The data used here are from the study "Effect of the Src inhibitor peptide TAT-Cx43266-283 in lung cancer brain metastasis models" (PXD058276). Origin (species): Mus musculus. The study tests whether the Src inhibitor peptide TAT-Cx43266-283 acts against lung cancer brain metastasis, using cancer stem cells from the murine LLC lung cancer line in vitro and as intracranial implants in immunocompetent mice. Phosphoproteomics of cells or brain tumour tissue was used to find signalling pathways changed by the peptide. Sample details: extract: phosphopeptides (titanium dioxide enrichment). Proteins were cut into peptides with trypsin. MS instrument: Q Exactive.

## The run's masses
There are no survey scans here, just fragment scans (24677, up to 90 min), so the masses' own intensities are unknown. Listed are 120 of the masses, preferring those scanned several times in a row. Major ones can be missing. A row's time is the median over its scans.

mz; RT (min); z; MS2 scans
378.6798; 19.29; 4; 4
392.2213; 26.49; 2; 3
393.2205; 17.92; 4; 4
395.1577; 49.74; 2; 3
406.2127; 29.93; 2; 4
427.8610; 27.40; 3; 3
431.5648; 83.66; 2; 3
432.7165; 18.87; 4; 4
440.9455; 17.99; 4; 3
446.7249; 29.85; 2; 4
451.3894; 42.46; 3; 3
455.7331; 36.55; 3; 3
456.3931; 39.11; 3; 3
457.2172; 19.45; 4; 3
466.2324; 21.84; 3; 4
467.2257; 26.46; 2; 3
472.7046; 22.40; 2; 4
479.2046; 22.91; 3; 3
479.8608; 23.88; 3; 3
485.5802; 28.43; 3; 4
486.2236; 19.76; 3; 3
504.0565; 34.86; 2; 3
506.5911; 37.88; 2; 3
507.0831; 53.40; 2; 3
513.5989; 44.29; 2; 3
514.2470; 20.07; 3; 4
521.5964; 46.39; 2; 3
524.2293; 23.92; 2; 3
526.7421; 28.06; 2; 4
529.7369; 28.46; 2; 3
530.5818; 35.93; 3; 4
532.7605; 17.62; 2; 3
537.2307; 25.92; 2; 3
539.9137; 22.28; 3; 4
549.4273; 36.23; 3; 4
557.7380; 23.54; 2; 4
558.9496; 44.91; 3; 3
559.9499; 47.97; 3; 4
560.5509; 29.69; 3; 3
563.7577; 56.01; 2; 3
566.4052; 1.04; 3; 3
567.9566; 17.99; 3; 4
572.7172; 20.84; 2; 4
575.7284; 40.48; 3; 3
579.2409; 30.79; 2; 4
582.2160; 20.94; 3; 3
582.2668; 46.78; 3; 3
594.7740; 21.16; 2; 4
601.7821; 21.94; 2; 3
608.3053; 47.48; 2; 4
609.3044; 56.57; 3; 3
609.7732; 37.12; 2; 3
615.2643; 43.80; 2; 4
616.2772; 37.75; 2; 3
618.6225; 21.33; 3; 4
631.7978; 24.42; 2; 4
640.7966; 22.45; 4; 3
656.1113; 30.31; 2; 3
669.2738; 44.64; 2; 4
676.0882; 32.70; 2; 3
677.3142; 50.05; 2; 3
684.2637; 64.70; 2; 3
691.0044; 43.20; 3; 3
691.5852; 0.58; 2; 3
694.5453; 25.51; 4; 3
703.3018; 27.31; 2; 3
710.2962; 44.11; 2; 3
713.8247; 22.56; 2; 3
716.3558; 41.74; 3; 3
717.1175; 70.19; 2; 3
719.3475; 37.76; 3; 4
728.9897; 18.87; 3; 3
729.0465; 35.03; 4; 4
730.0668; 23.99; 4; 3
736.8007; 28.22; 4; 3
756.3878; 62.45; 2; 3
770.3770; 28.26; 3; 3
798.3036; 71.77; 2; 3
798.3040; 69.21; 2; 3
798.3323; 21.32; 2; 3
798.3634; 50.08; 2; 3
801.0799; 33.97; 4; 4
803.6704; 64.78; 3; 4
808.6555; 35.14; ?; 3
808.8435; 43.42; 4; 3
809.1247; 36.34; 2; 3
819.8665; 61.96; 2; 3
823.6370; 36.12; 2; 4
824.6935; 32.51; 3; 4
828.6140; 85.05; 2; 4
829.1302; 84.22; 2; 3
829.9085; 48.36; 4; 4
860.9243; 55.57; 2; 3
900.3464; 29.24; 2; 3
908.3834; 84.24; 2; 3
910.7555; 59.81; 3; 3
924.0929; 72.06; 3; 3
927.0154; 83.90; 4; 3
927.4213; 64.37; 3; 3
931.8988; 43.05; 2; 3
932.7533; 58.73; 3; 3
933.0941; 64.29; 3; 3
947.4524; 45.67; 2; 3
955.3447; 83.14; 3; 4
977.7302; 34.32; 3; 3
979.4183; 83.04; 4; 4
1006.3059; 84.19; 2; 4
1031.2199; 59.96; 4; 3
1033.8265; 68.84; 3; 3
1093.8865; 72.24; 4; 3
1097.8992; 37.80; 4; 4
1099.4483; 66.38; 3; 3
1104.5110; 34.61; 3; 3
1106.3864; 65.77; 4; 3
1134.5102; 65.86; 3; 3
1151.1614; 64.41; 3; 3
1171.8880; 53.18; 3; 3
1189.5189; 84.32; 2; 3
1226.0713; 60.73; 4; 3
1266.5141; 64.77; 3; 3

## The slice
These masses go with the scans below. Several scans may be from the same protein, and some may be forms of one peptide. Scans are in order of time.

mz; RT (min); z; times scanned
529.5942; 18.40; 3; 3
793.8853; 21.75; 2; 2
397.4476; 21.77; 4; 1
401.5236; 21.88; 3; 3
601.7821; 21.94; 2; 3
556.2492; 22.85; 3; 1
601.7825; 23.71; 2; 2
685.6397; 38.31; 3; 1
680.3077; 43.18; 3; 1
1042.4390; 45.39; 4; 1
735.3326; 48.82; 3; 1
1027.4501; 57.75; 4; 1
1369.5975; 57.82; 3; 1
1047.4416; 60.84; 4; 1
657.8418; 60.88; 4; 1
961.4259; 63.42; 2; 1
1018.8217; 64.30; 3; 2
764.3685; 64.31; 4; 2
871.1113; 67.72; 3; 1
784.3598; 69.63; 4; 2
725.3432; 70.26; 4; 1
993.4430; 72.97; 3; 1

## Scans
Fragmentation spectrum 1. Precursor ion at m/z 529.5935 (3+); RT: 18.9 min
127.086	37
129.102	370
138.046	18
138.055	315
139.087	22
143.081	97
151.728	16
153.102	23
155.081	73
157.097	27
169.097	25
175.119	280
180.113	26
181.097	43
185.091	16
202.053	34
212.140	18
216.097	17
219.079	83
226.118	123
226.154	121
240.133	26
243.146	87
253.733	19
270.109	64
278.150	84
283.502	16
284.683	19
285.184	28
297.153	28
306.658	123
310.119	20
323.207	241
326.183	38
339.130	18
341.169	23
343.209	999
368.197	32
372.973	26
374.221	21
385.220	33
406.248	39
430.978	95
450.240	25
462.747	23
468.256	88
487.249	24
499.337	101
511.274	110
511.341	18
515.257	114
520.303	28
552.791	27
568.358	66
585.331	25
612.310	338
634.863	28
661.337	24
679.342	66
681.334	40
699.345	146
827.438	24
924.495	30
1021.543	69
Explained peaks: 175.119 y1, 343.209 y3, 515.257 y5, 612.310 y6, 306.658 y6 2+, 699.345 y7, 827.438 y8, 924.495 y9, 462.747 y9 2+, 1021.543 y10, 511.274 y10 2+, 143.081 b2, 385.220 b4, 326.183 y3-NH3, 681.334 y7-H2O, 341.169 y7-H2O 2+, 552.791 y11-H3PO4 2+, 368.197 b4-NH3, 468.256 b5-H3PO4, 127.086 internal-PG-CO, 155.081 internal-PG, 157.097 internal-SP-CO, 169.097 internal-PA, 185.091 internal-SP, 226.154 internal-PK, 243.146 internal-NK, 270.109 internal-PGD, 310.119 internal-KT(ph), 323.207 internal-PPK
Top hit: AANKT(ph)PPKSPGDPAR
Est. probability: 99%

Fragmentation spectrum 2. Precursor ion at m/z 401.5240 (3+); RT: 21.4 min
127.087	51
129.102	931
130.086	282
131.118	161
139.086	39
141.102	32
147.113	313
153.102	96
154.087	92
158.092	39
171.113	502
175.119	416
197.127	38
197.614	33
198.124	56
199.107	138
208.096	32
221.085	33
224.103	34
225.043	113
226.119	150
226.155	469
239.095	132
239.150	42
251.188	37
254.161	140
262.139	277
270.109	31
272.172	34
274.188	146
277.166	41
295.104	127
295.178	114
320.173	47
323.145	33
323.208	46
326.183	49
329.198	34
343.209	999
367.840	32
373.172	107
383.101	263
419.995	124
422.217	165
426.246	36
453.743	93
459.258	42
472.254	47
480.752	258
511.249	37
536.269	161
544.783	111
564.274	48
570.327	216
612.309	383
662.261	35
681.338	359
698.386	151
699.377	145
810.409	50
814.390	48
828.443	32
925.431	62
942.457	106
Against scan 1, this peptide measures about 384.21 Da lighter. Recurring here: that scan's y1, y3 and y6.
Explained peaks: 175.119 y1, 343.209 y3, 612.309 y6, 367.840 y10 3+, 199.107 b2, 373.172 b7 2+, 158.092 y1-NH3, 326.183 y3-NH3, 681.338 y7-H3PO4, 453.743 y9-H3PO4 2+, 171.113 a2, 270.109 internal-PGD, 323.208 internal-PPK
Top hit: TPPKS(ph)PGDPAR
Est. probability: 90%

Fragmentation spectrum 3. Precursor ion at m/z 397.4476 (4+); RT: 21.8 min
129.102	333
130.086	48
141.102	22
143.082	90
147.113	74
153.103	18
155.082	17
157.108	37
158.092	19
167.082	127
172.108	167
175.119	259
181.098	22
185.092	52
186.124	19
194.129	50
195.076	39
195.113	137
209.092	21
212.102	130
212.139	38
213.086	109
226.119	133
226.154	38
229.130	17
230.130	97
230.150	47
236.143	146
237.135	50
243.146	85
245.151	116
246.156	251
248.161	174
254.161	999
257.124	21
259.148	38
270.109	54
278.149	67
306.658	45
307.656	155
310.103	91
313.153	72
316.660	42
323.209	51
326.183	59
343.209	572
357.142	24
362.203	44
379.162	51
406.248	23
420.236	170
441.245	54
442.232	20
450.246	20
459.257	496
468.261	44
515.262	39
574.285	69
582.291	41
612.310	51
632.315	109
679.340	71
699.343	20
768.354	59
The same neutral mass as scan 1, in a different charge state, but 3 min later. The peaks in common include that scan's b2, y1, y3, y5, y6, y6 2+ and y7.
Explained peaks: 175.119 y1, 246.156 y2, 343.209 y3, 172.108 y3 2+, 515.262 y5, 612.310 y6, 306.658 y6 2+, 699.343 y7, 143.082 b2, 257.124 b3, 157.108 y1-H2O, 158.092 y1-NH3, 326.183 y3-NH3, 468.261 b5-H3PO4, 229.130 a3, 270.109 internal-PGD, 323.209 internal-PPK, 357.142 internal-SPGD, 582.291 internal-PKSPGD
Top hit: AANKT(ph)PPKSPGDPAR
Est. probability: 90%
Also possible: AANKTPPKS(ph)PGDPAR, 5%
The peaks do not settle the modification site.

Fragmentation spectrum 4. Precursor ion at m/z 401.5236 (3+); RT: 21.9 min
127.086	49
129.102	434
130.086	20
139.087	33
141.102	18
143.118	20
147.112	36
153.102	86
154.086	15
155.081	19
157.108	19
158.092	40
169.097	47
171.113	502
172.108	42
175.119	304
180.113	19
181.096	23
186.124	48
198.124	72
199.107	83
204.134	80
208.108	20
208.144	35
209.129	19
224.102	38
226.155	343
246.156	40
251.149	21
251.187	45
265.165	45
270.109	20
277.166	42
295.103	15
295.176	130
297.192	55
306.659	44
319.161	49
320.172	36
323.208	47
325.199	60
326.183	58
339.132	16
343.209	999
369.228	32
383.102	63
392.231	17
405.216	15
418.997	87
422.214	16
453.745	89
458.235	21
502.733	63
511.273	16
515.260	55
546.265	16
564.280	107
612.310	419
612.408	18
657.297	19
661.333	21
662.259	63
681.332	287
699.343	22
Same precursor as scan 2. Shared peaks include that scan's b2, y1, y3 and y6.
Explained peaks: 175.119 y1, 246.156 y2, 343.209 y3, 172.108 y3 2+, 458.235 y4, 515.260 y5, 612.310 y6, 306.659 y6 2+, 502.733 y9 2+, 199.107 b2, 157.108 y1-H2O, 158.092 y1-NH3, 325.199 y3-H2O, 326.183 y3-NH3, 681.332 y7-H3PO4, 405.216 y8-H3PO4 2+, 453.745 y9-H3PO4 2+, 181.096 b2-H2O, 171.113 a2, 127.086 internal-PG-CO, 141.102 internal-PA-CO, 155.081 internal-PG, 169.097 internal-PA, 226.155 internal-PK, 270.109 internal-PGD, 323.208 internal-PPK, 662.259 internal-PKS(ph)PGD
Top hit: TPPKS(ph)PGDPAR
Est. probability: 99%

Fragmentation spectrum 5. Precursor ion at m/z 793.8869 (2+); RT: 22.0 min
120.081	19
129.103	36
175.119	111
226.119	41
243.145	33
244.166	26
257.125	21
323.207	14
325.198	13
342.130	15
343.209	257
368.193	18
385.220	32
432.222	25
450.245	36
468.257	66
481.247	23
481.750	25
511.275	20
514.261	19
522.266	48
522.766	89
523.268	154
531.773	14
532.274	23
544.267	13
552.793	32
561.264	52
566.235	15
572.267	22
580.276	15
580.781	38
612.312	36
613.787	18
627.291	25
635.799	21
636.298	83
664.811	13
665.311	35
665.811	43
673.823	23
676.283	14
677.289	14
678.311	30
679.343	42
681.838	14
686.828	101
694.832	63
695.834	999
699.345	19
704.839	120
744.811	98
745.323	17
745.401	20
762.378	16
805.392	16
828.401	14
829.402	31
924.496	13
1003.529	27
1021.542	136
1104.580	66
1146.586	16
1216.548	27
The same neutral mass as scan 1, in a different charge state, but 3 min later. Shared peaks include scan 1's b4, y1, y3, y6, y7, y9, y10 and y10 2+.
Explained peaks: 175.119 y1, 343.209 y3, 612.312 y6, 699.345 y7, 924.496 y9, 1021.542 y10, 511.275 y10 2+, 257.125 b3, 385.220 b4, 566.235 b5, 325.198 y3-H2O, 1003.529 y10-H2O, 1104.580 y11-H3PO4, 552.793 y11-H3PO4 2+, 368.193 b4-NH3, 468.257 b5-H3PO4, 1146.586 b12-H3PO4, 613.787 b12-H2O 2+, 323.207 internal-PPK
Top hit: AANKT(ph)PPKSPGDPAR
Est. probability: 99%

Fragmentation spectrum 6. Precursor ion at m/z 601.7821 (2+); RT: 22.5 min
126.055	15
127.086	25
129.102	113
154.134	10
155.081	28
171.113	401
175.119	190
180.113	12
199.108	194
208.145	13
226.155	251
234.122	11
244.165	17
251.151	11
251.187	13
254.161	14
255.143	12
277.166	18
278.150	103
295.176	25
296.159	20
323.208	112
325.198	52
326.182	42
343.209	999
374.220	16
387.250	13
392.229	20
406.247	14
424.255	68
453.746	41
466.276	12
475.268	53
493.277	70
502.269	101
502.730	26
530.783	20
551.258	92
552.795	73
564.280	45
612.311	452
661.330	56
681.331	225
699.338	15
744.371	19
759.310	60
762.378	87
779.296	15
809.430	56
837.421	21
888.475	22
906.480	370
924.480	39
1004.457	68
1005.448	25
The same neutral mass as scan 2, in a different charge state. Shared peaks include that scan's b2, y1, y3 and y6.
Explained peaks: 175.119 y1, 343.209 y3, 612.311 y6, 1004.457 y9, 502.730 y9 2+, 551.258 y10 2+, 199.108 b2, 296.159 b3, 424.255 b4, 325.198 y3-H2O, 326.182 y3-NH3, 681.331 y7-H3PO4, 809.430 y8-H3PO4, 906.480 y9-H3PO4, 453.746 y9-H3PO4 2+, 502.269 y10-H3PO4 2+, 278.150 b3-H2O, 406.247 b4-H2O, 493.277 b5-H3PO4, 762.378 b8-H3PO4, 171.113 a2, 552.795 parent-H3PO4 2+, 127.086 internal-PG-CO, 155.081 internal-PG, 226.155 internal-PK, 323.208 internal-PPK
Top hit: TPPKS(ph)PGDPAR
Est. probability: 99%

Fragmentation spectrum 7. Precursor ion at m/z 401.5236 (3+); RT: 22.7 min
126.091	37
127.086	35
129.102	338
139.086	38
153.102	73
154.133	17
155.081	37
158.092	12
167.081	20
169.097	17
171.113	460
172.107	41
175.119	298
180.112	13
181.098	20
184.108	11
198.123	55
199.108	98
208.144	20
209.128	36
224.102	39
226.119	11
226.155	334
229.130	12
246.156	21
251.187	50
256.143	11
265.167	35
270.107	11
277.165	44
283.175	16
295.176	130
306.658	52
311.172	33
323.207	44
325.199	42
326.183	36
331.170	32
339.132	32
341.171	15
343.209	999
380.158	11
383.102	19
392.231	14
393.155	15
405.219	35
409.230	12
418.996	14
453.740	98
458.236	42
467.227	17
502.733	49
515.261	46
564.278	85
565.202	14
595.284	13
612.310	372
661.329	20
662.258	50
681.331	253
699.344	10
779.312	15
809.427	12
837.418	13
Same precursor as scan 4. The peaks in common include that scan's y2, y3, y3 2+, y4, y5, y6, y6 2+ and y9 2+.
Explained peaks: 175.119 y1, 246.156 y2, 343.209 y3, 172.107 y3 2+, 458.236 y4, 515.261 y5, 612.310 y6, 306.658 y6 2+, 779.312 y7, 502.733 y9 2+, 199.108 b2, 158.092 y1-NH3, 229.130 y2-NH3, 325.199 y3-H2O, 326.183 y3-NH3, 595.284 y6-NH3, 681.331 y7-H3PO4, 341.171 y7-H3PO4 2+, 809.427 y8-H3PO4, 405.219 y8-H3PO4 2+, 453.740 y9-H3PO4 2+, 181.098 b2-H2O, 171.113 a2, 127.086 internal-PG-CO, 155.081 internal-PG, 169.097 internal-PA, 226.155 internal-PK, 270.107 internal-PGD, 323.207 internal-PPK, 393.155 internal-PKS(ph), 662.258 internal-PKS(ph)PGD
Top hit: TPPKS(ph)PGDPAR
Est. probability: 99%

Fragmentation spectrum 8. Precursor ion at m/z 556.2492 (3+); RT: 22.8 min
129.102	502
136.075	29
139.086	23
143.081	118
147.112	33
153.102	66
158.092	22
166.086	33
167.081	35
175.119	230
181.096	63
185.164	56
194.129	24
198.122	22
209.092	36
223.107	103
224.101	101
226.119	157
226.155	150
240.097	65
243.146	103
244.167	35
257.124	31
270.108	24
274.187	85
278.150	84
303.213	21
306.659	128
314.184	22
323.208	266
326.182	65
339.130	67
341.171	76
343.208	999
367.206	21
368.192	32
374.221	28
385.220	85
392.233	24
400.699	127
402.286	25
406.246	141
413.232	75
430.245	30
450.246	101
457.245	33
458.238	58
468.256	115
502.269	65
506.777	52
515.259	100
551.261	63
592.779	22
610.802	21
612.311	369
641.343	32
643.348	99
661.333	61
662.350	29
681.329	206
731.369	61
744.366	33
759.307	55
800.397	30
Compared with scan 3, the neutral mass is about 79.96 Da heavier. Recurring here: scan 3's b2, b3, y1, y3, y5, y6 and y6 2+.
Explained peaks: 175.119 y1, 343.208 y3, 458.238 y4, 515.259 y5, 612.311 y6, 306.659 y6 2+, 551.261 y10 2+, 143.081 b2, 257.124 b3, 385.220 b4, 158.092 y1-NH3, 326.182 y3-NH3, 681.329 y7-H3PO4, 341.171 y7-H3PO4 2+, 502.269 y10-H3PO4 2+, 592.779 y11-H3PO4 2+, 240.097 b3-NH3, 367.206 b4-H2O, 368.192 b4-NH3, 468.256 b5-H3PO4, 226.155 internal-PK, 243.146 internal-NK, 270.108 internal-PGD, 314.184 internal-ANK, 323.208 internal-PPK
Top hit: AANKT(ph)PPKS(ph)PGDPAR
Est. probability: 99%

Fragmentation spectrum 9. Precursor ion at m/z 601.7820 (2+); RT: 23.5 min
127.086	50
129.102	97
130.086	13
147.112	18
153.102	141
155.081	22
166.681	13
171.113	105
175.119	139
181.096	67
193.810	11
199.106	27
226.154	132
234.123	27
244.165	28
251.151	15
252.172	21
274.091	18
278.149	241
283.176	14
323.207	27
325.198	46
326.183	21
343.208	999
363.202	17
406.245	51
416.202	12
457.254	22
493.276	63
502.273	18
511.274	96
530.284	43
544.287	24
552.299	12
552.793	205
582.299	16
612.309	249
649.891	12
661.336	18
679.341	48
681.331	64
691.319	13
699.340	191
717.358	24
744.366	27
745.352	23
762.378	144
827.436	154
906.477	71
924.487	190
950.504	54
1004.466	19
The same precursor as scan 6. A modification may sit on another residue here, which would move the fragments between the two sites. The peaks in common include that scan's y1, y3 and y6.
Explained peaks: 175.119 y1, 343.208 y3, 612.309 y6, 699.340 y7, 827.436 y8, 924.487 y9, 511.274 y10 2+, 325.198 y3-H2O, 326.183 y3-NH3, 681.331 y7-H2O, 906.477 y9-H2O, 502.273 y10-H2O 2+, 181.096 b2-H3PO4, 278.149 b3-H3PO4, 406.245 b4-H3PO4, 493.276 b5-H3PO4, 762.378 b8-H3PO4, 552.793 parent-H3PO4 2+, 127.086 internal-PG-CO, 155.081 internal-PG, 226.154 internal-PK, 323.207 internal-PPK
Top hit: T(ph)PPKSPGDPAR
Est. probability: 99%

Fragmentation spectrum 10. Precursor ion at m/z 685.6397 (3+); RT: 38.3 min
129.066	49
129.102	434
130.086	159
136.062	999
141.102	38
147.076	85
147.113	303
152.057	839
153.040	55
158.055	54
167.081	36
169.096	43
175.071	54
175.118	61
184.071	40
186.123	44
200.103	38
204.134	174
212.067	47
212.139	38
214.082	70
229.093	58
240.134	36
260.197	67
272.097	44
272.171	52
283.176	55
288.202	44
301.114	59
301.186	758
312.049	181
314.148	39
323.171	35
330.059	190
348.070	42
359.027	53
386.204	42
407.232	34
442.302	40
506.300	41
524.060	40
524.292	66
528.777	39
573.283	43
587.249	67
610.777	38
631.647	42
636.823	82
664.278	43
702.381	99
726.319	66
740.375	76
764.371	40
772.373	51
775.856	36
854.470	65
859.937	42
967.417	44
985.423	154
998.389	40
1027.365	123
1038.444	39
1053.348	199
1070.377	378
Explained peaks: 147.113 y1, 260.197 y2, 407.232 y3, 506.300 y4, 772.373 y13 2+, 175.071 b2, 129.102 y1-H2O, 130.086 y1-NH3, 442.302 y4-CH4SO, 740.375 y13-CH4SO 2+, 214.082 b3-H2O, 301.114 b4-H3PO4, 726.319 b14-H3PO4 2+, 775.856 b15-H3PO4 2+, 147.076 a2
Top hit: SSGS(ph)LGHRPSQEMDVM(ox)LK
Est. probability: 65%
Also possible: S(ph)SGSLGHRPSQEMDVM(ox)LK, 15%; SS(ph)GSLGHRPSQEMDVM(ox)LK, 5%
The peaks do not settle the modification site.

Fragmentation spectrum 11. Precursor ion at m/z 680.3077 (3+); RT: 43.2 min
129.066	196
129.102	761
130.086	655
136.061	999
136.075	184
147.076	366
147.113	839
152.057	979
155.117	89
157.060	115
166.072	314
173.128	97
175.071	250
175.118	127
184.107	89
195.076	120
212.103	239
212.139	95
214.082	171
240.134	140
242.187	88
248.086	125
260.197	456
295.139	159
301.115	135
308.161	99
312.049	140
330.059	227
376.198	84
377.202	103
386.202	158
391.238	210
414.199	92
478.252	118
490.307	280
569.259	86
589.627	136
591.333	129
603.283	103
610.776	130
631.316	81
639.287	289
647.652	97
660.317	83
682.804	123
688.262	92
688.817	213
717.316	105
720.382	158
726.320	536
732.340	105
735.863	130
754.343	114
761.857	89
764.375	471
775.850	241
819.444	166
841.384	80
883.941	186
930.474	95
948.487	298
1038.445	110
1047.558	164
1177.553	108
Explained peaks: 147.113 y1, 260.197 y2, 391.238 y3, 490.307 y4, 1177.553 y10, 735.863 y12 2+, 764.375 y13 2+, 175.071 b2, 129.102 y1-H2O, 130.086 y1-NH3, 242.187 y2-H2O, 883.941 y16-H3PO4 2+, 157.060 b2-H2O, 214.082 b3-H2O, 301.115 b4-H3PO4, 414.199 b5-H3PO4, 603.283 b12-H3PO4 2+, 726.320 b14-H3PO4 2+, 775.850 b15-H3PO4 2+, 147.076 a2, 647.652 parent-H3PO4 3+, 478.252 internal-HRPS, 688.262 internal-PSQEMD
Top hit: SSGS(ph)LGHRPSQEMDVMLK
Est. probability: 95%

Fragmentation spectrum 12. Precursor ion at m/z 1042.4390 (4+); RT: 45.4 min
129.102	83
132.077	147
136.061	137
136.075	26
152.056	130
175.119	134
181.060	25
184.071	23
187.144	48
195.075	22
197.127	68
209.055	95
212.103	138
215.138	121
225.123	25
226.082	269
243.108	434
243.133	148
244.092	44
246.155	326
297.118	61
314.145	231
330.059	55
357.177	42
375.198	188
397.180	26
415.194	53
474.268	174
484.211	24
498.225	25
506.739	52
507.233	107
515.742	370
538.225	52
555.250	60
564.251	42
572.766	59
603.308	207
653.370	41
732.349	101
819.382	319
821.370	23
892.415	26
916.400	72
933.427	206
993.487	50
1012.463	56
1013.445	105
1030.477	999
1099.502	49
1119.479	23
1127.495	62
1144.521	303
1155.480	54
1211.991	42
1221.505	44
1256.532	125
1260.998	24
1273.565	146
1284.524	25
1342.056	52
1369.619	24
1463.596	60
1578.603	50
Explained peaks: 175.119 y1, 246.155 y2, 375.198 y3, 474.268 y4, 603.308 y5, 732.349 y6, 819.382 y7, 933.427 y8, 1030.477 y9, 515.742 y9 2+, 1144.521 y10, 572.766 y10 2+, 1273.565 y11, 243.108 b2, 314.145 b3, 415.194 b4, 1119.479 b11, 1463.596 b14, 1578.603 b15, 916.400 y8-NH3, 1012.463 y9-H2O, 1013.445 y9-NH3, 506.739 y9-H2O 2+, 507.233 y9-NH3 2+, 1127.495 y10-NH3, 564.251 y10-NH3 2+, 1256.532 y11-NH3, 1369.619 y12-NH3, 226.082 b2-NH3, 297.118 b3-NH3, 397.180 b4-H2O, 484.211 b5-H2O, 555.250 b6-H2O, 1342.056 b25-H3PO4 2+, 187.144 internal-TI-CO, 197.127 internal-TI-H2O, 212.103 internal-NP, 215.138 internal-TI, 225.123 internal-IE-H2O, 243.133 internal-IE, 244.092 internal-DQ, 357.177 internal-LEN, 136.075 imm(Y)
Top hit: NQATSASSEKDNDDDQS(ph)DKGTYTIELENPNSEEVEAR
Est. probability: 50%
Also possible: NQATSASSEKDNDDDQSDKGTYT(ph)IELENPNSEEVEAR, 25%; NQATSASSEKDNDDDQSDKGT(ph)YTIELENPNSEEVEAR, 20%
The peaks do not settle the modification site.

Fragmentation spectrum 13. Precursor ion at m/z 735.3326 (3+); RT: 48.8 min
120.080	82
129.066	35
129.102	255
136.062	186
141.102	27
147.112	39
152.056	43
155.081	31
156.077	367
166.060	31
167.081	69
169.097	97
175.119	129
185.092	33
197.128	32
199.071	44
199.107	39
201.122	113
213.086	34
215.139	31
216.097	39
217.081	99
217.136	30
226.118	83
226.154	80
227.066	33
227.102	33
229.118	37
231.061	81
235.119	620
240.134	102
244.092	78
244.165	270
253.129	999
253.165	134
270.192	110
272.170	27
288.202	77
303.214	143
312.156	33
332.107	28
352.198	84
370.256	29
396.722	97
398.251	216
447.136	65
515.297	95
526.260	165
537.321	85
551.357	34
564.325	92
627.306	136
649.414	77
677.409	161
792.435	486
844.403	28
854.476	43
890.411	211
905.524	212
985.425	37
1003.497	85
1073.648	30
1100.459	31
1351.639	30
Explained peaks: 156.077 y1, 253.129 y2, 352.198 y3, 526.260 y5, 627.306 y6, 985.425 y9, 1100.459 y10, 270.192 b2, 398.251 b3, 890.411 b7, 1003.497 b8, 235.119 y2-H2O, 253.165 b2-NH3, 564.325 b5-H3PO4, 677.409 b6-H3PO4, 792.435 b7-H3PO4, 396.722 b7-H3PO4 2+, 905.524 b8-H3PO4, 1351.639 b12-H3PO4, 370.256 a3, 197.128 internal-VP, 199.071 internal-TD-H2O, 201.122 internal-ID-CO, 215.139 internal-LT, 216.097 internal-DQ-CO, 217.081 internal-TD, 226.118 internal-QP, 229.118 internal-ID, 231.061 internal-DD, 244.092 internal-DQ, 332.107 internal-TDD, 447.136 internal-TDDD
Top hit: IRQPS(ph)IDLTDDDQTSSVPH
Est. probability: 99%

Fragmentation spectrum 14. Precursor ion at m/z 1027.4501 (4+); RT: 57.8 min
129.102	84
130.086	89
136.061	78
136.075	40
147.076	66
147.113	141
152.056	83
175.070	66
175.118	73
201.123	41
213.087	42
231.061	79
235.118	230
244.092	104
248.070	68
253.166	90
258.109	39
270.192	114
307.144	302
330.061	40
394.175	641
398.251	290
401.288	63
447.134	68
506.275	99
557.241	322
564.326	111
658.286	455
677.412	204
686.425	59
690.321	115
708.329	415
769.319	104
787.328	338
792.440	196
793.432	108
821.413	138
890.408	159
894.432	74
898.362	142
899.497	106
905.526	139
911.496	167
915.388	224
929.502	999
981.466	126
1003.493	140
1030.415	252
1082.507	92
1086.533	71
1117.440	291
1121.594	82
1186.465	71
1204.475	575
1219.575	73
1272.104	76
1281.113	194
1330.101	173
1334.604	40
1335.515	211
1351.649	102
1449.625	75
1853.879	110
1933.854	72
Relative to scan 13, this peptide measures about 1902.80 Da heavier. Recurring here: that scan's b2, b3, b7 and b8.
Explained peaks: 147.113 y1, 307.144 y2, 394.175 y3, 557.241 y4, 658.286 y5, 787.328 y6, 915.388 y7, 1030.415 y8, 1117.440 y9, 1204.475 y10, 1335.515 y11, 270.192 b2, 398.251 b3, 890.408 b7, 1003.493 b8, 1219.575 b10, 1334.604 b11, 1449.625 b12, 1330.101 b24 2+, 129.102 y1-H2O, 130.086 y1-NH3, 769.319 y6-H2O, 898.362 y7-NH3, 1186.465 y10-H2O, 253.166 b2-NH3, 564.326 b5-H3PO4, 677.412 b6-H3PO4, 792.440 b7-H3PO4, 905.526 b8-H3PO4, 1086.533 b9-H2O, 1121.594 b10-H3PO4, 1351.649 b12-H3PO4, 1853.879 b17-H3PO4, 1933.854 b17-H2O, 1281.113 b24-H3PO4 2+, 147.076 internal-SS-CO, 175.070 internal-SS, 201.123 internal-IS, 231.061 internal-DD, 235.118 internal-PH, 244.092 internal-DQ, 248.070 internal-SC(cam), 258.109 internal-QE, 447.134 internal-TDDD, 506.275 internal-PHSAI, 136.075 imm(Y)
Top hit: IRQPS(ph)IDLTDDDQTSSVPHSAISDIMSSDQETYSC(cam)K
Est. probability: 99%

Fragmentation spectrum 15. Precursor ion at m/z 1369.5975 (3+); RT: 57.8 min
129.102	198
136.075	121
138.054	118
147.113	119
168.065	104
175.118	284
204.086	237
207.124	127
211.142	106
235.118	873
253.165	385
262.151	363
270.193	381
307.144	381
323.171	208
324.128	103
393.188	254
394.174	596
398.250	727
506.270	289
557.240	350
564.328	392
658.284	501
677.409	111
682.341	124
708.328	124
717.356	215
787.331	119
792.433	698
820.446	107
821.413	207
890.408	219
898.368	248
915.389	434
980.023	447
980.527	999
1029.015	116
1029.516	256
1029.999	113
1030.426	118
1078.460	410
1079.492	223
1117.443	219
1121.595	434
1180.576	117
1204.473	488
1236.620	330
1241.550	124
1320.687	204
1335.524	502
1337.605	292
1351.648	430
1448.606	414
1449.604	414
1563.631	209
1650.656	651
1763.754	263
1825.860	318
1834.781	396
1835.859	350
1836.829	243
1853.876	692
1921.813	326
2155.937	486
Same neutral mass as scan 14, in a different charge state and at about the same time. The peaks in common include scan 14's y4, y5, y6, y7, y8, y9, y10 and y11.
Explained peaks: 147.113 y1, 307.144 y2, 394.174 y3, 557.240 y4, 658.284 y5, 787.331 y6, 915.389 y7, 1030.426 y8, 1117.443 y9, 1204.473 y10, 1335.524 y11, 1448.606 y12, 1563.631 y13, 1650.656 y14, 1763.754 y15, 1834.781 y16, 1921.813 y17, 2155.937 y19, 1078.460 y19 2+, 270.193 b2, 398.250 b3, 890.408 b7, 1449.604 b12, 129.102 y1-H2O, 898.368 y7-NH3, 253.165 b2-NH3, 564.328 b5-H3PO4, 677.409 b6-H3PO4, 792.433 b7-H3PO4, 1121.595 b10-H3PO4, 1236.620 b11-H3PO4, 1351.648 b12-H3PO4, 1853.876 b17-H3PO4, 207.124 internal-PH-CO, 235.118 internal-PH, 393.188 internal-PHSA, 506.270 internal-PHSAI, 136.075 imm(Y)
Top hit: IRQPS(ph)IDLTDDDQTSSVPHSAISDIMSSDQETYSC(cam)K
Est. probability: 99%

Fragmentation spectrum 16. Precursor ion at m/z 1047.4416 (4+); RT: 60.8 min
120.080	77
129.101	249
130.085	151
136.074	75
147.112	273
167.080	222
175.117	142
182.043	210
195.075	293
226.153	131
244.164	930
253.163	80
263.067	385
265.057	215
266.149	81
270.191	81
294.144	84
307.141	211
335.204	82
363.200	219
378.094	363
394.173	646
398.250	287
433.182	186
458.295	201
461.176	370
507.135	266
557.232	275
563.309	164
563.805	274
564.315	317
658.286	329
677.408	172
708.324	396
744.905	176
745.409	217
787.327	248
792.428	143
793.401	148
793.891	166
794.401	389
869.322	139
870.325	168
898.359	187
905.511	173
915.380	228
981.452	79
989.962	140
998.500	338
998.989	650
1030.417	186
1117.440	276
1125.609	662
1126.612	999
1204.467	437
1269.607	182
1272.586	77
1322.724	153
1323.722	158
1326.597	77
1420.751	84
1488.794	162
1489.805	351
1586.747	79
Explained peaks: 147.112 y1, 307.141 y2, 394.173 y3, 557.232 y4, 658.286 y5, 787.327 y6, 915.380 y7, 1030.417 y8, 1117.440 y9, 1204.467 y10, 270.191 b2, 398.250 b3, 129.101 y1-H2O, 130.085 y1-NH3, 898.359 y7-NH3, 253.163 b2-NH3, 564.315 b5-H3PO4, 677.408 b6-H3PO4, 792.428 b7-H3PO4, 905.511 b8-H3PO4, 136.074 imm(Y)
Top hit: IRQPS(ph)IDLTDDDQTSSVPHSAIS(ph)DIMSSDQETYSC(cam)K
Est. probability: 20%
Also possible: IRQPS(ph)IDLTDDDQTSSVPHS(ph)AISDIMSSDQETYSC(cam)K, 15%; IRQPS(ph)IDLTDDDQTSS(ph)VPHSAISDIMSSDQETYSC(cam)K, 15%; IRQPS(ph)IDLTDDDQTS(ph)SVPHSAISDIMSSDQETYSC(cam)K, 15%; something unlisted, 35%
The peaks do not settle the modification site.

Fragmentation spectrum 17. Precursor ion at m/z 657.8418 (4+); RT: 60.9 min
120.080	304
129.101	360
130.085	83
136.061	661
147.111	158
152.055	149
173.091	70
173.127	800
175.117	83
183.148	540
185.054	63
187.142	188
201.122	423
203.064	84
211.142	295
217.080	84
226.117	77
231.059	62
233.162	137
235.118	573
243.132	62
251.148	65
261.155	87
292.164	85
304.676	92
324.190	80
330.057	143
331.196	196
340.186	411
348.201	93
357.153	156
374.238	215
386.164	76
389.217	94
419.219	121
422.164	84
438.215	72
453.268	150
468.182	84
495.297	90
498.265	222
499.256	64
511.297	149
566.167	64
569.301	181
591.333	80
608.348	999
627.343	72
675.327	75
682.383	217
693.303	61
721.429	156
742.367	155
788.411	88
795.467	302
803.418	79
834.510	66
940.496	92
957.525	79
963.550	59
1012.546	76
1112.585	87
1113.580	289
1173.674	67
Explained peaks: 147.111 y1, 261.155 y2, 374.238 y3, 511.297 y4, 608.348 y5, 304.676 y5 2+, 721.429 y6, 834.510 y7, 963.550 y8, 1173.674 y10, 940.496 y16 2+, 627.343 y16 3+, 129.101 y1-H2O, 130.085 y1-NH3, 340.186 internal-PIE, 348.201 internal-IPH, 453.268 internal-IPIE, 120.080 imm(F)
Top hit: QGSFTIDKPS(ph)SNIPIELIPHINK
Est. probability: 40%
Also possible: QGSFTIDKPSS(ph)NIPIELIPHINK, 35%; QGS(ph)FTIDKPSSNIPIELIPHINK, 10%; QGSFT(ph)IDKPSSNIPIELIPHINK, 5%
The peaks do not settle the modification site.

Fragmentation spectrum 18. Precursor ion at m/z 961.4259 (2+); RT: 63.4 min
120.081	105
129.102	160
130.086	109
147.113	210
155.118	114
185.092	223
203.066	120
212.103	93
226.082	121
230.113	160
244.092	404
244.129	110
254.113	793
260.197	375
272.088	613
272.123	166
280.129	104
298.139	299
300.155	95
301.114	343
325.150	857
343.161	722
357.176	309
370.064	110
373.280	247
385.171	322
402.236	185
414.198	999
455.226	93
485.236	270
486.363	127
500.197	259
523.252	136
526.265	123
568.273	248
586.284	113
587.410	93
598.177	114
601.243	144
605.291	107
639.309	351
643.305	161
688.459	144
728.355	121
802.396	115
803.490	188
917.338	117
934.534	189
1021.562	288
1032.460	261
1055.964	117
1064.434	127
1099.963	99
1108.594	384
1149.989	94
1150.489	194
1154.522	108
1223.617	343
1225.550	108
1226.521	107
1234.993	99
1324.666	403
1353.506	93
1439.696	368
Explained peaks: 147.113 y1, 260.197 y2, 373.280 y3, 486.363 y4, 587.410 y5, 688.459 y6, 803.490 y7, 934.534 y8, 1021.562 y9, 1108.594 y10, 1223.617 y11, 1324.666 y12, 1439.696 y13, 203.066 b2, 370.064 b3, 598.177 b5, 129.102 y1-H2O, 130.086 y1-NH3, 272.088 b3-H3PO4, 385.171 b4-H3PO4, 500.197 b5-H3PO4, 601.243 b6-H3PO4
Top hit: SDS(ph)LDTDSSMDTTLILK
Est. probability: 80%
Also possible: S(ph)DSLDTDSSMDTTLILK, 5%
The peaks do not settle the modification site.

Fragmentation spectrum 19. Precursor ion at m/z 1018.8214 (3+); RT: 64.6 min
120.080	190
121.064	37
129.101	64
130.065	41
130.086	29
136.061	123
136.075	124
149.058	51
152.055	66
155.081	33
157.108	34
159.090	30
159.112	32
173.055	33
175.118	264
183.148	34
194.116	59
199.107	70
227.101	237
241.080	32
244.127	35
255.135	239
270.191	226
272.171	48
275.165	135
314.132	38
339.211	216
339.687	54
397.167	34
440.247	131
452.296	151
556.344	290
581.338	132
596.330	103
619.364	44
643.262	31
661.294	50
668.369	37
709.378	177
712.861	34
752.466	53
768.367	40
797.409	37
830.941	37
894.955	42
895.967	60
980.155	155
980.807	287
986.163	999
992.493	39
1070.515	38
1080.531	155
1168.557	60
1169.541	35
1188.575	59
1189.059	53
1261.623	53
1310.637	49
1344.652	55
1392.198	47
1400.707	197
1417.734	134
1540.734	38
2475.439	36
Explained peaks: 175.118 y1, 275.165 y4 2+, 339.687 y5 2+, 596.330 y10 2+, 1417.734 y12, 709.378 y12 2+, 830.941 y15 2+, 894.955 y17 2+, 1080.531 y21 2+, 1188.575 y23 2+, 270.191 b2, 1189.059 b23 2+, 157.108 y1-H2O, 1400.707 y12-NH3, 339.211 b3-H3PO4, 452.296 b4-H3PO4, 581.338 b5-H3PO4, 668.369 b6-H3PO4, 797.409 b7-H3PO4, 1168.557 b11-H3PO4, 986.163 parent-H3PO4 3+, 199.107 internal-PE-CO, 227.101 internal-PE, 244.127 internal-ATA, 120.080 imm(F)
Top hit: RLS(ph)LESEGANEGATAAPELSALEEAFRR
Est. probability: 90%

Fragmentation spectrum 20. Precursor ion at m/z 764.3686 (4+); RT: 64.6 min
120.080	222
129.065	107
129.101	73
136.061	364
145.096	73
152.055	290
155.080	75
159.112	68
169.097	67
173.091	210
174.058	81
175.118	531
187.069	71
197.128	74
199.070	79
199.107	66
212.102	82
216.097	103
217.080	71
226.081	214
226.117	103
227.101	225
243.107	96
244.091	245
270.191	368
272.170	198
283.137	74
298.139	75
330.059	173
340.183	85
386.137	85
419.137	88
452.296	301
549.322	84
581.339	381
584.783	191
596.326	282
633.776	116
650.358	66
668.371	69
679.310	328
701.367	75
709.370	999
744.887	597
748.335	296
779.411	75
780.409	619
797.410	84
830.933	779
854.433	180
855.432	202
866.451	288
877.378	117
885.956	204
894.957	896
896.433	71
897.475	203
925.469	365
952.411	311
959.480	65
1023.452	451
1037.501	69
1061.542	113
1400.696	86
Same neutral mass as scan 19, at another charge and at about the same time. The peaks in common include that scan's b2, y1, y10 2+, y12 2+, y15 2+ and y17 2+.
Explained peaks: 175.118 y1, 549.322 y4, 596.326 y10 2+, 709.370 y12 2+, 744.887 y13 2+, 780.409 y14 2+, 830.933 y15 2+, 866.451 y16 2+, 894.957 y17 2+, 959.480 y18 2+, 270.191 b2, 679.310 b5, 952.411 b8, 1023.452 b9, 633.776 b11 2+, 1061.542 y9-NH3, 1400.696 y12-NH3, 885.956 y17-H2O 2+, 452.296 b4-H3PO4, 581.339 b5-H3PO4, 668.371 b6-H3PO4, 797.410 b7-H3PO4, 877.378 b7-H2O, 854.433 b8-H3PO4, 925.469 b9-H3PO4, 584.783 b11-H3PO4 2+, 129.065 internal-GA, 145.096 internal-AT-CO, 155.080 internal-AT-H2O, 169.097 internal-AP, 173.091 internal-AT, 187.069 internal-EG, 199.070 internal-ES-H2O, 199.107 internal-PE-CO, 216.097 internal-NE-CO, 217.080 internal-ES, 226.081 internal-NE-H2O, 227.101 internal-PE, 243.107 internal-GAN, 244.091 internal-NE, 298.139 internal-APE, 340.183 internal-PEL, 120.080 imm(F)
Top hit: RLS(ph)LESEGANEGATAAPELSALEEAFRR
Est. probability: 99%

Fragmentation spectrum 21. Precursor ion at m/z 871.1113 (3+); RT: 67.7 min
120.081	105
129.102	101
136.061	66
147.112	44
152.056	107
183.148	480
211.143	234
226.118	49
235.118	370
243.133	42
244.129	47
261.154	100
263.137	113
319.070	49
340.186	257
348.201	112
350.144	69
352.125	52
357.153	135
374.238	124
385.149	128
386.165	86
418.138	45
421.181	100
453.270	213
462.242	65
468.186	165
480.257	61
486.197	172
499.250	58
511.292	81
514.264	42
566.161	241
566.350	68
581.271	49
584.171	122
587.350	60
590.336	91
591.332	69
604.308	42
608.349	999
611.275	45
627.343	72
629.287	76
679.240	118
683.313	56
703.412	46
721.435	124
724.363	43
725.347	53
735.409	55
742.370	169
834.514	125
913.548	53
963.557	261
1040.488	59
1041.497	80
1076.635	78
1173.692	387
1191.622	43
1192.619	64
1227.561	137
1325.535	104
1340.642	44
Explained peaks: 147.112 y1, 261.154 y2, 374.238 y3, 511.292 y4, 608.349 y5, 721.435 y6, 834.514 y7, 963.557 y8, 1076.635 y9, 1173.692 y10, 587.350 y10 2+, 584.171 b5, 1325.535 b12, 129.102 y1-H2O, 244.129 y2-NH3, 385.149 b4-H3PO4, 486.197 b5-H3PO4, 566.161 b5-H2O, 679.240 b6-H2O, 1227.561 b12-H3PO4, 1340.642 b13-H3PO4, 183.148 internal-IP-CO, 211.143 internal-IP, 235.118 internal-PH, 243.133 internal-IE, 340.186 internal-PIE, 348.201 internal-IPH, 386.165 internal-PSSN, 453.270 internal-IPIE, 462.242 internal-PHIN, 499.250 internal-PSSNI, 566.350 internal-PIELI, 120.081 imm(F)
Top hit: (pyro)-QGS(ph)FTIDKPSSNIPIELIPHINK
Est. probability: 90%
Also possible: (pyro)-QGSFT(ph)IDKPSSNIPIELIPHINK, 10%
The peaks do not settle the modification site.

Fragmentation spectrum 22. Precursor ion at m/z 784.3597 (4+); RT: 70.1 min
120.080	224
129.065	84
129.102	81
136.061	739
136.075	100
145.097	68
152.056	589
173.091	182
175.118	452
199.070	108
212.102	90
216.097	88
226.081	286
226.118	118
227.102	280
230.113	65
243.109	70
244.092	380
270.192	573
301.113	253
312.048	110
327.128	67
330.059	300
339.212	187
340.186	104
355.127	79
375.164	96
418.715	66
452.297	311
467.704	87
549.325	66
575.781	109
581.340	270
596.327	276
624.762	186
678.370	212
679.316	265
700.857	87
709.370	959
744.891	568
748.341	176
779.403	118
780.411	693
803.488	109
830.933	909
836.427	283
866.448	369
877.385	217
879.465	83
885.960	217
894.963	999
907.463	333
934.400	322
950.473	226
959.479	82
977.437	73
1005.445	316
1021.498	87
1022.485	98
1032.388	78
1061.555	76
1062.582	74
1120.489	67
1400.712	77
Against scan 20, this peptide measures about 79.96 Da heavier. The peaks in common include scan 20's y10 2+, y12 2+, y13 2+, y14 2+, y15 2+, y16 2+, y17 2+ and y18 2+. Shifted by that mass: scan 20's b8 to 1032.388.
Explained peaks: 175.118 y1, 549.325 y4, 678.370 y5, 596.327 y10 2+, 709.370 y12 2+, 744.891 y13 2+, 780.411 y14 2+, 830.933 y15 2+, 866.448 y16 2+, 894.963 y17 2+, 959.479 y18 2+, 270.192 b2, 679.316 b5, 1032.388 b8, 1400.712 y12-NH3, 700.857 y12-NH3 2+, 885.960 y17-H2O 2+, 950.473 y18-H2O 2+, 339.212 b3-H3PO4, 452.297 b4-H3PO4, 581.340 b5-H3PO4, 748.341 b6-H3PO4, 877.385 b7-H3PO4, 934.400 b8-H3PO4, 467.704 b8-H3PO4 2+, 1005.445 b9-H3PO4, 624.762 b11-H3PO4 2+, 129.065 internal-GA, 145.097 internal-AT-CO, 173.091 internal-AT, 212.102 internal-GAT-H2O, 216.097 internal-NE-CO, 226.081 internal-NE-H2O, 227.102 internal-PE, 230.113 internal-GAT, 243.109 internal-GAN, 244.092 internal-NE, 301.113 internal-NEG, 340.186 internal-PEL, 120.080 imm(F)
Top hit: RLS(ph)LES(ph)EGANEGATAAPELSALEEAFRR
Est. probability: 99%

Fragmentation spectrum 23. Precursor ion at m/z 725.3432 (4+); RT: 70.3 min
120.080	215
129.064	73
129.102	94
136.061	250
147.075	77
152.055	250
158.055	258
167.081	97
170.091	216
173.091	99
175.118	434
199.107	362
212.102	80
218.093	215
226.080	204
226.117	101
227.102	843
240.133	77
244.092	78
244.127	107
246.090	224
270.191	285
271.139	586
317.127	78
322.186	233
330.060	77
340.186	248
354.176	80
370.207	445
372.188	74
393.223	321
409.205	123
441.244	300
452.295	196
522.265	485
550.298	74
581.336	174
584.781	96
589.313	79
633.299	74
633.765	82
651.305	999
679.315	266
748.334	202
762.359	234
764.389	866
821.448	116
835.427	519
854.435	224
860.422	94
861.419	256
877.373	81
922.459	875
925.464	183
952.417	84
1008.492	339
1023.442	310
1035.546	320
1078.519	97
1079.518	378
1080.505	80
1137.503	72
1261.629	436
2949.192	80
Relative to scan 19, this peptide measures about 156.10 Da lighter. The peaks in common include that scan's b2 and y1. Shifted by that mass: that scan's y12 to 1261.629 (y11 here).
Explained peaks: 175.118 y1, 322.186 y2, 393.223 y3, 522.265 y4, 651.305 y5, 764.389 y6, 835.427 y7, 922.459 y8, 1035.546 y9, 1261.629 y11, 270.191 b2, 679.315 b5, 952.417 b8, 1023.442 b9, 633.765 b11 2+, 633.299 y5-H2O, 452.295 b4-H3PO4, 581.336 b5-H3PO4, 877.373 b7-H2O, 854.435 b8-H3PO4, 925.464 b9-H3PO4, 584.781 b11-H3PO4 2+, 129.064 internal-GA, 173.091 internal-AT, 199.107 internal-PE-CO, 226.080 internal-NE-H2O, 226.117 internal-ATA-H2O, 227.102 internal-PE, 240.133 internal-AAP, 244.092 internal-NE, 244.127 internal-ATA, 340.186 internal-PEL, 120.080 imm(F)
Top hit: RLS(ph)LESEGANEGATAAPELSALEEAFR
Est. probability: 99%

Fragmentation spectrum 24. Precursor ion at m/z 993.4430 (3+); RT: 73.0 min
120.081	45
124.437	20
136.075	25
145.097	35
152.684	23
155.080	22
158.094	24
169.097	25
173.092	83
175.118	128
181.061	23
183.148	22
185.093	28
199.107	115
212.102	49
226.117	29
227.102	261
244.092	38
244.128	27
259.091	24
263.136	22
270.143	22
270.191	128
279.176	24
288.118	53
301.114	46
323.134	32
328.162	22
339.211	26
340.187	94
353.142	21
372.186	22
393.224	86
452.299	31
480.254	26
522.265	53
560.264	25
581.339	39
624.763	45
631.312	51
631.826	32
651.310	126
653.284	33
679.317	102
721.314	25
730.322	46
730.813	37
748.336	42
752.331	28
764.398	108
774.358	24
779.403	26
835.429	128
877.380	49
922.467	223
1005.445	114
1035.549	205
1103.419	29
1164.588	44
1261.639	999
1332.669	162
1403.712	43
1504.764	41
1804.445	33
Against scan 23, the neutral mass is about 79.96 Da heavier. Recurring here: scan 23's y3, y4, y5, y6, y7, y8, y9 and y11. Shifted by that mass: scan 23's b9 to 1103.419.
Explained peaks: 175.118 y1, 393.224 y3, 522.265 y4, 651.310 y5, 764.398 y6, 835.429 y7, 922.467 y8, 1035.549 y9, 1164.588 y10, 1261.639 y11, 1332.669 y12, 1403.712 y13, 1504.764 y14, 270.191 b2, 679.317 b5, 1103.419 b9, 158.094 y1-NH3, 779.403 y15-H2O 2+, 339.211 b3-H3PO4, 452.299 b4-H3PO4, 581.339 b5-H3PO4, 748.336 b6-H3PO4, 877.380 b7-H3PO4, 1005.445 b9-H3PO4, 624.763 b11-H3PO4 2+, 653.284 b12-H3PO4 2+, 145.097 internal-AT-CO, 155.080 internal-AT-H2O, 169.097 internal-AP, 173.092 internal-AT, 199.107 internal-PE-CO, 226.117 internal-ATA-H2O, 227.102 internal-PE, 244.092 internal-NE, 244.128 internal-ATA, 259.091 internal-EE, 301.114 internal-NEG, 340.187 internal-PEL, 120.081 imm(F)
Top hit: RLS(ph)LES(ph)EGANEGATAAPELSALEEAFR
Est. probability: 99%

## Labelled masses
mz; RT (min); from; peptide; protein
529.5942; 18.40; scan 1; AANKT(ph)PPKSPGDPAR; Tppp
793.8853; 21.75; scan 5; AANKT(ph)PPKSPGDPAR; Tppp
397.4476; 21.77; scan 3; AANKT(ph)PPKSPGDPAR (site uncertain); Tppp
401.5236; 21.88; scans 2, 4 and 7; TPPKS(ph)PGDPAR; Tppp
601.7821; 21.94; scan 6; TPPKS(ph)PGDPAR; Tppp
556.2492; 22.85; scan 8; AANKT(ph)PPKS(ph)PGDPAR; Tppp
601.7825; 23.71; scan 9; T(ph)PPKSPGDPAR; Tppp
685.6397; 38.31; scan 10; SSGS(ph)LGHRPSQEMDVM(ox)LK (site uncertain); Cep170
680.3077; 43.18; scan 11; SSGS(ph)LGHRPSQEMDVMLK; Cep170
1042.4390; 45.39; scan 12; NQATSASSEKDNDDDQS(ph)DKGTYTIELENPNSEEVEAR (site uncertain); Cep170
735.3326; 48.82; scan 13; IRQPS(ph)IDLTDDDQTSSVPH; Cep170
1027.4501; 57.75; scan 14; IRQPS(ph)IDLTDDDQTSSVPHSAISDIMSSDQETYSC(cam)K; Cep170
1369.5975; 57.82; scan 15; IRQPS(ph)IDLTDDDQTSSVPHSAISDIMSSDQETYSC(cam)K; Cep170
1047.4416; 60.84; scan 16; IRQPS(ph)IDLTDDDQTSSVPHSAIS(ph)DIMSSDQETYSC(cam)K (only a guess); Cep170, if the peptide is right
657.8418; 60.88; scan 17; QGSFTIDKPS(ph)SNIPIELIPHINK (site uncertain); Cep170
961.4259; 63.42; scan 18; SDS(ph)LDTDSSMDTTLILK (site uncertain); Cep170
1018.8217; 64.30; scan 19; RLS(ph)LESEGANEGATAAPELSALEEAFRR; Tppp
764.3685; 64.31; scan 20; RLS(ph)LESEGANEGATAAPELSALEEAFRR; Tppp
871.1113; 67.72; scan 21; (pyro)-QGS(ph)FTIDKPSSNIPIELIPHINK (site uncertain); Cep170
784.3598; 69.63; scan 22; RLS(ph)LES(ph)EGANEGATAAPELSALEEAFRR; Tppp
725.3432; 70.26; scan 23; RLS(ph)LESEGANEGATAAPELSALEEAFR; Tppp
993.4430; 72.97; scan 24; RLS(ph)LES(ph)EGANEGATAAPELSALEEAFR; Tppp

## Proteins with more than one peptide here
- Scans 1, 2, 3, 4, 5, 6, 7, 8, 9, 19, 20, 22, 23 and 24: 4 peptides of Tubulin polymerization-promoting protein (Tppp, Q7TQD2). These scans cover residues 11-25 and 29-56 of its 218 residues.
- Scans 10, 11, 12, 13, 14, 15, 17, 18 and 21: 6 peptides of Centrosomal protein of 170 kDa (Cep170, Q6A065). These scans cover residues 460-514, 827-849, 870-886 and 1004-1039 of its 1588 residues. Scan 16 may belong here too.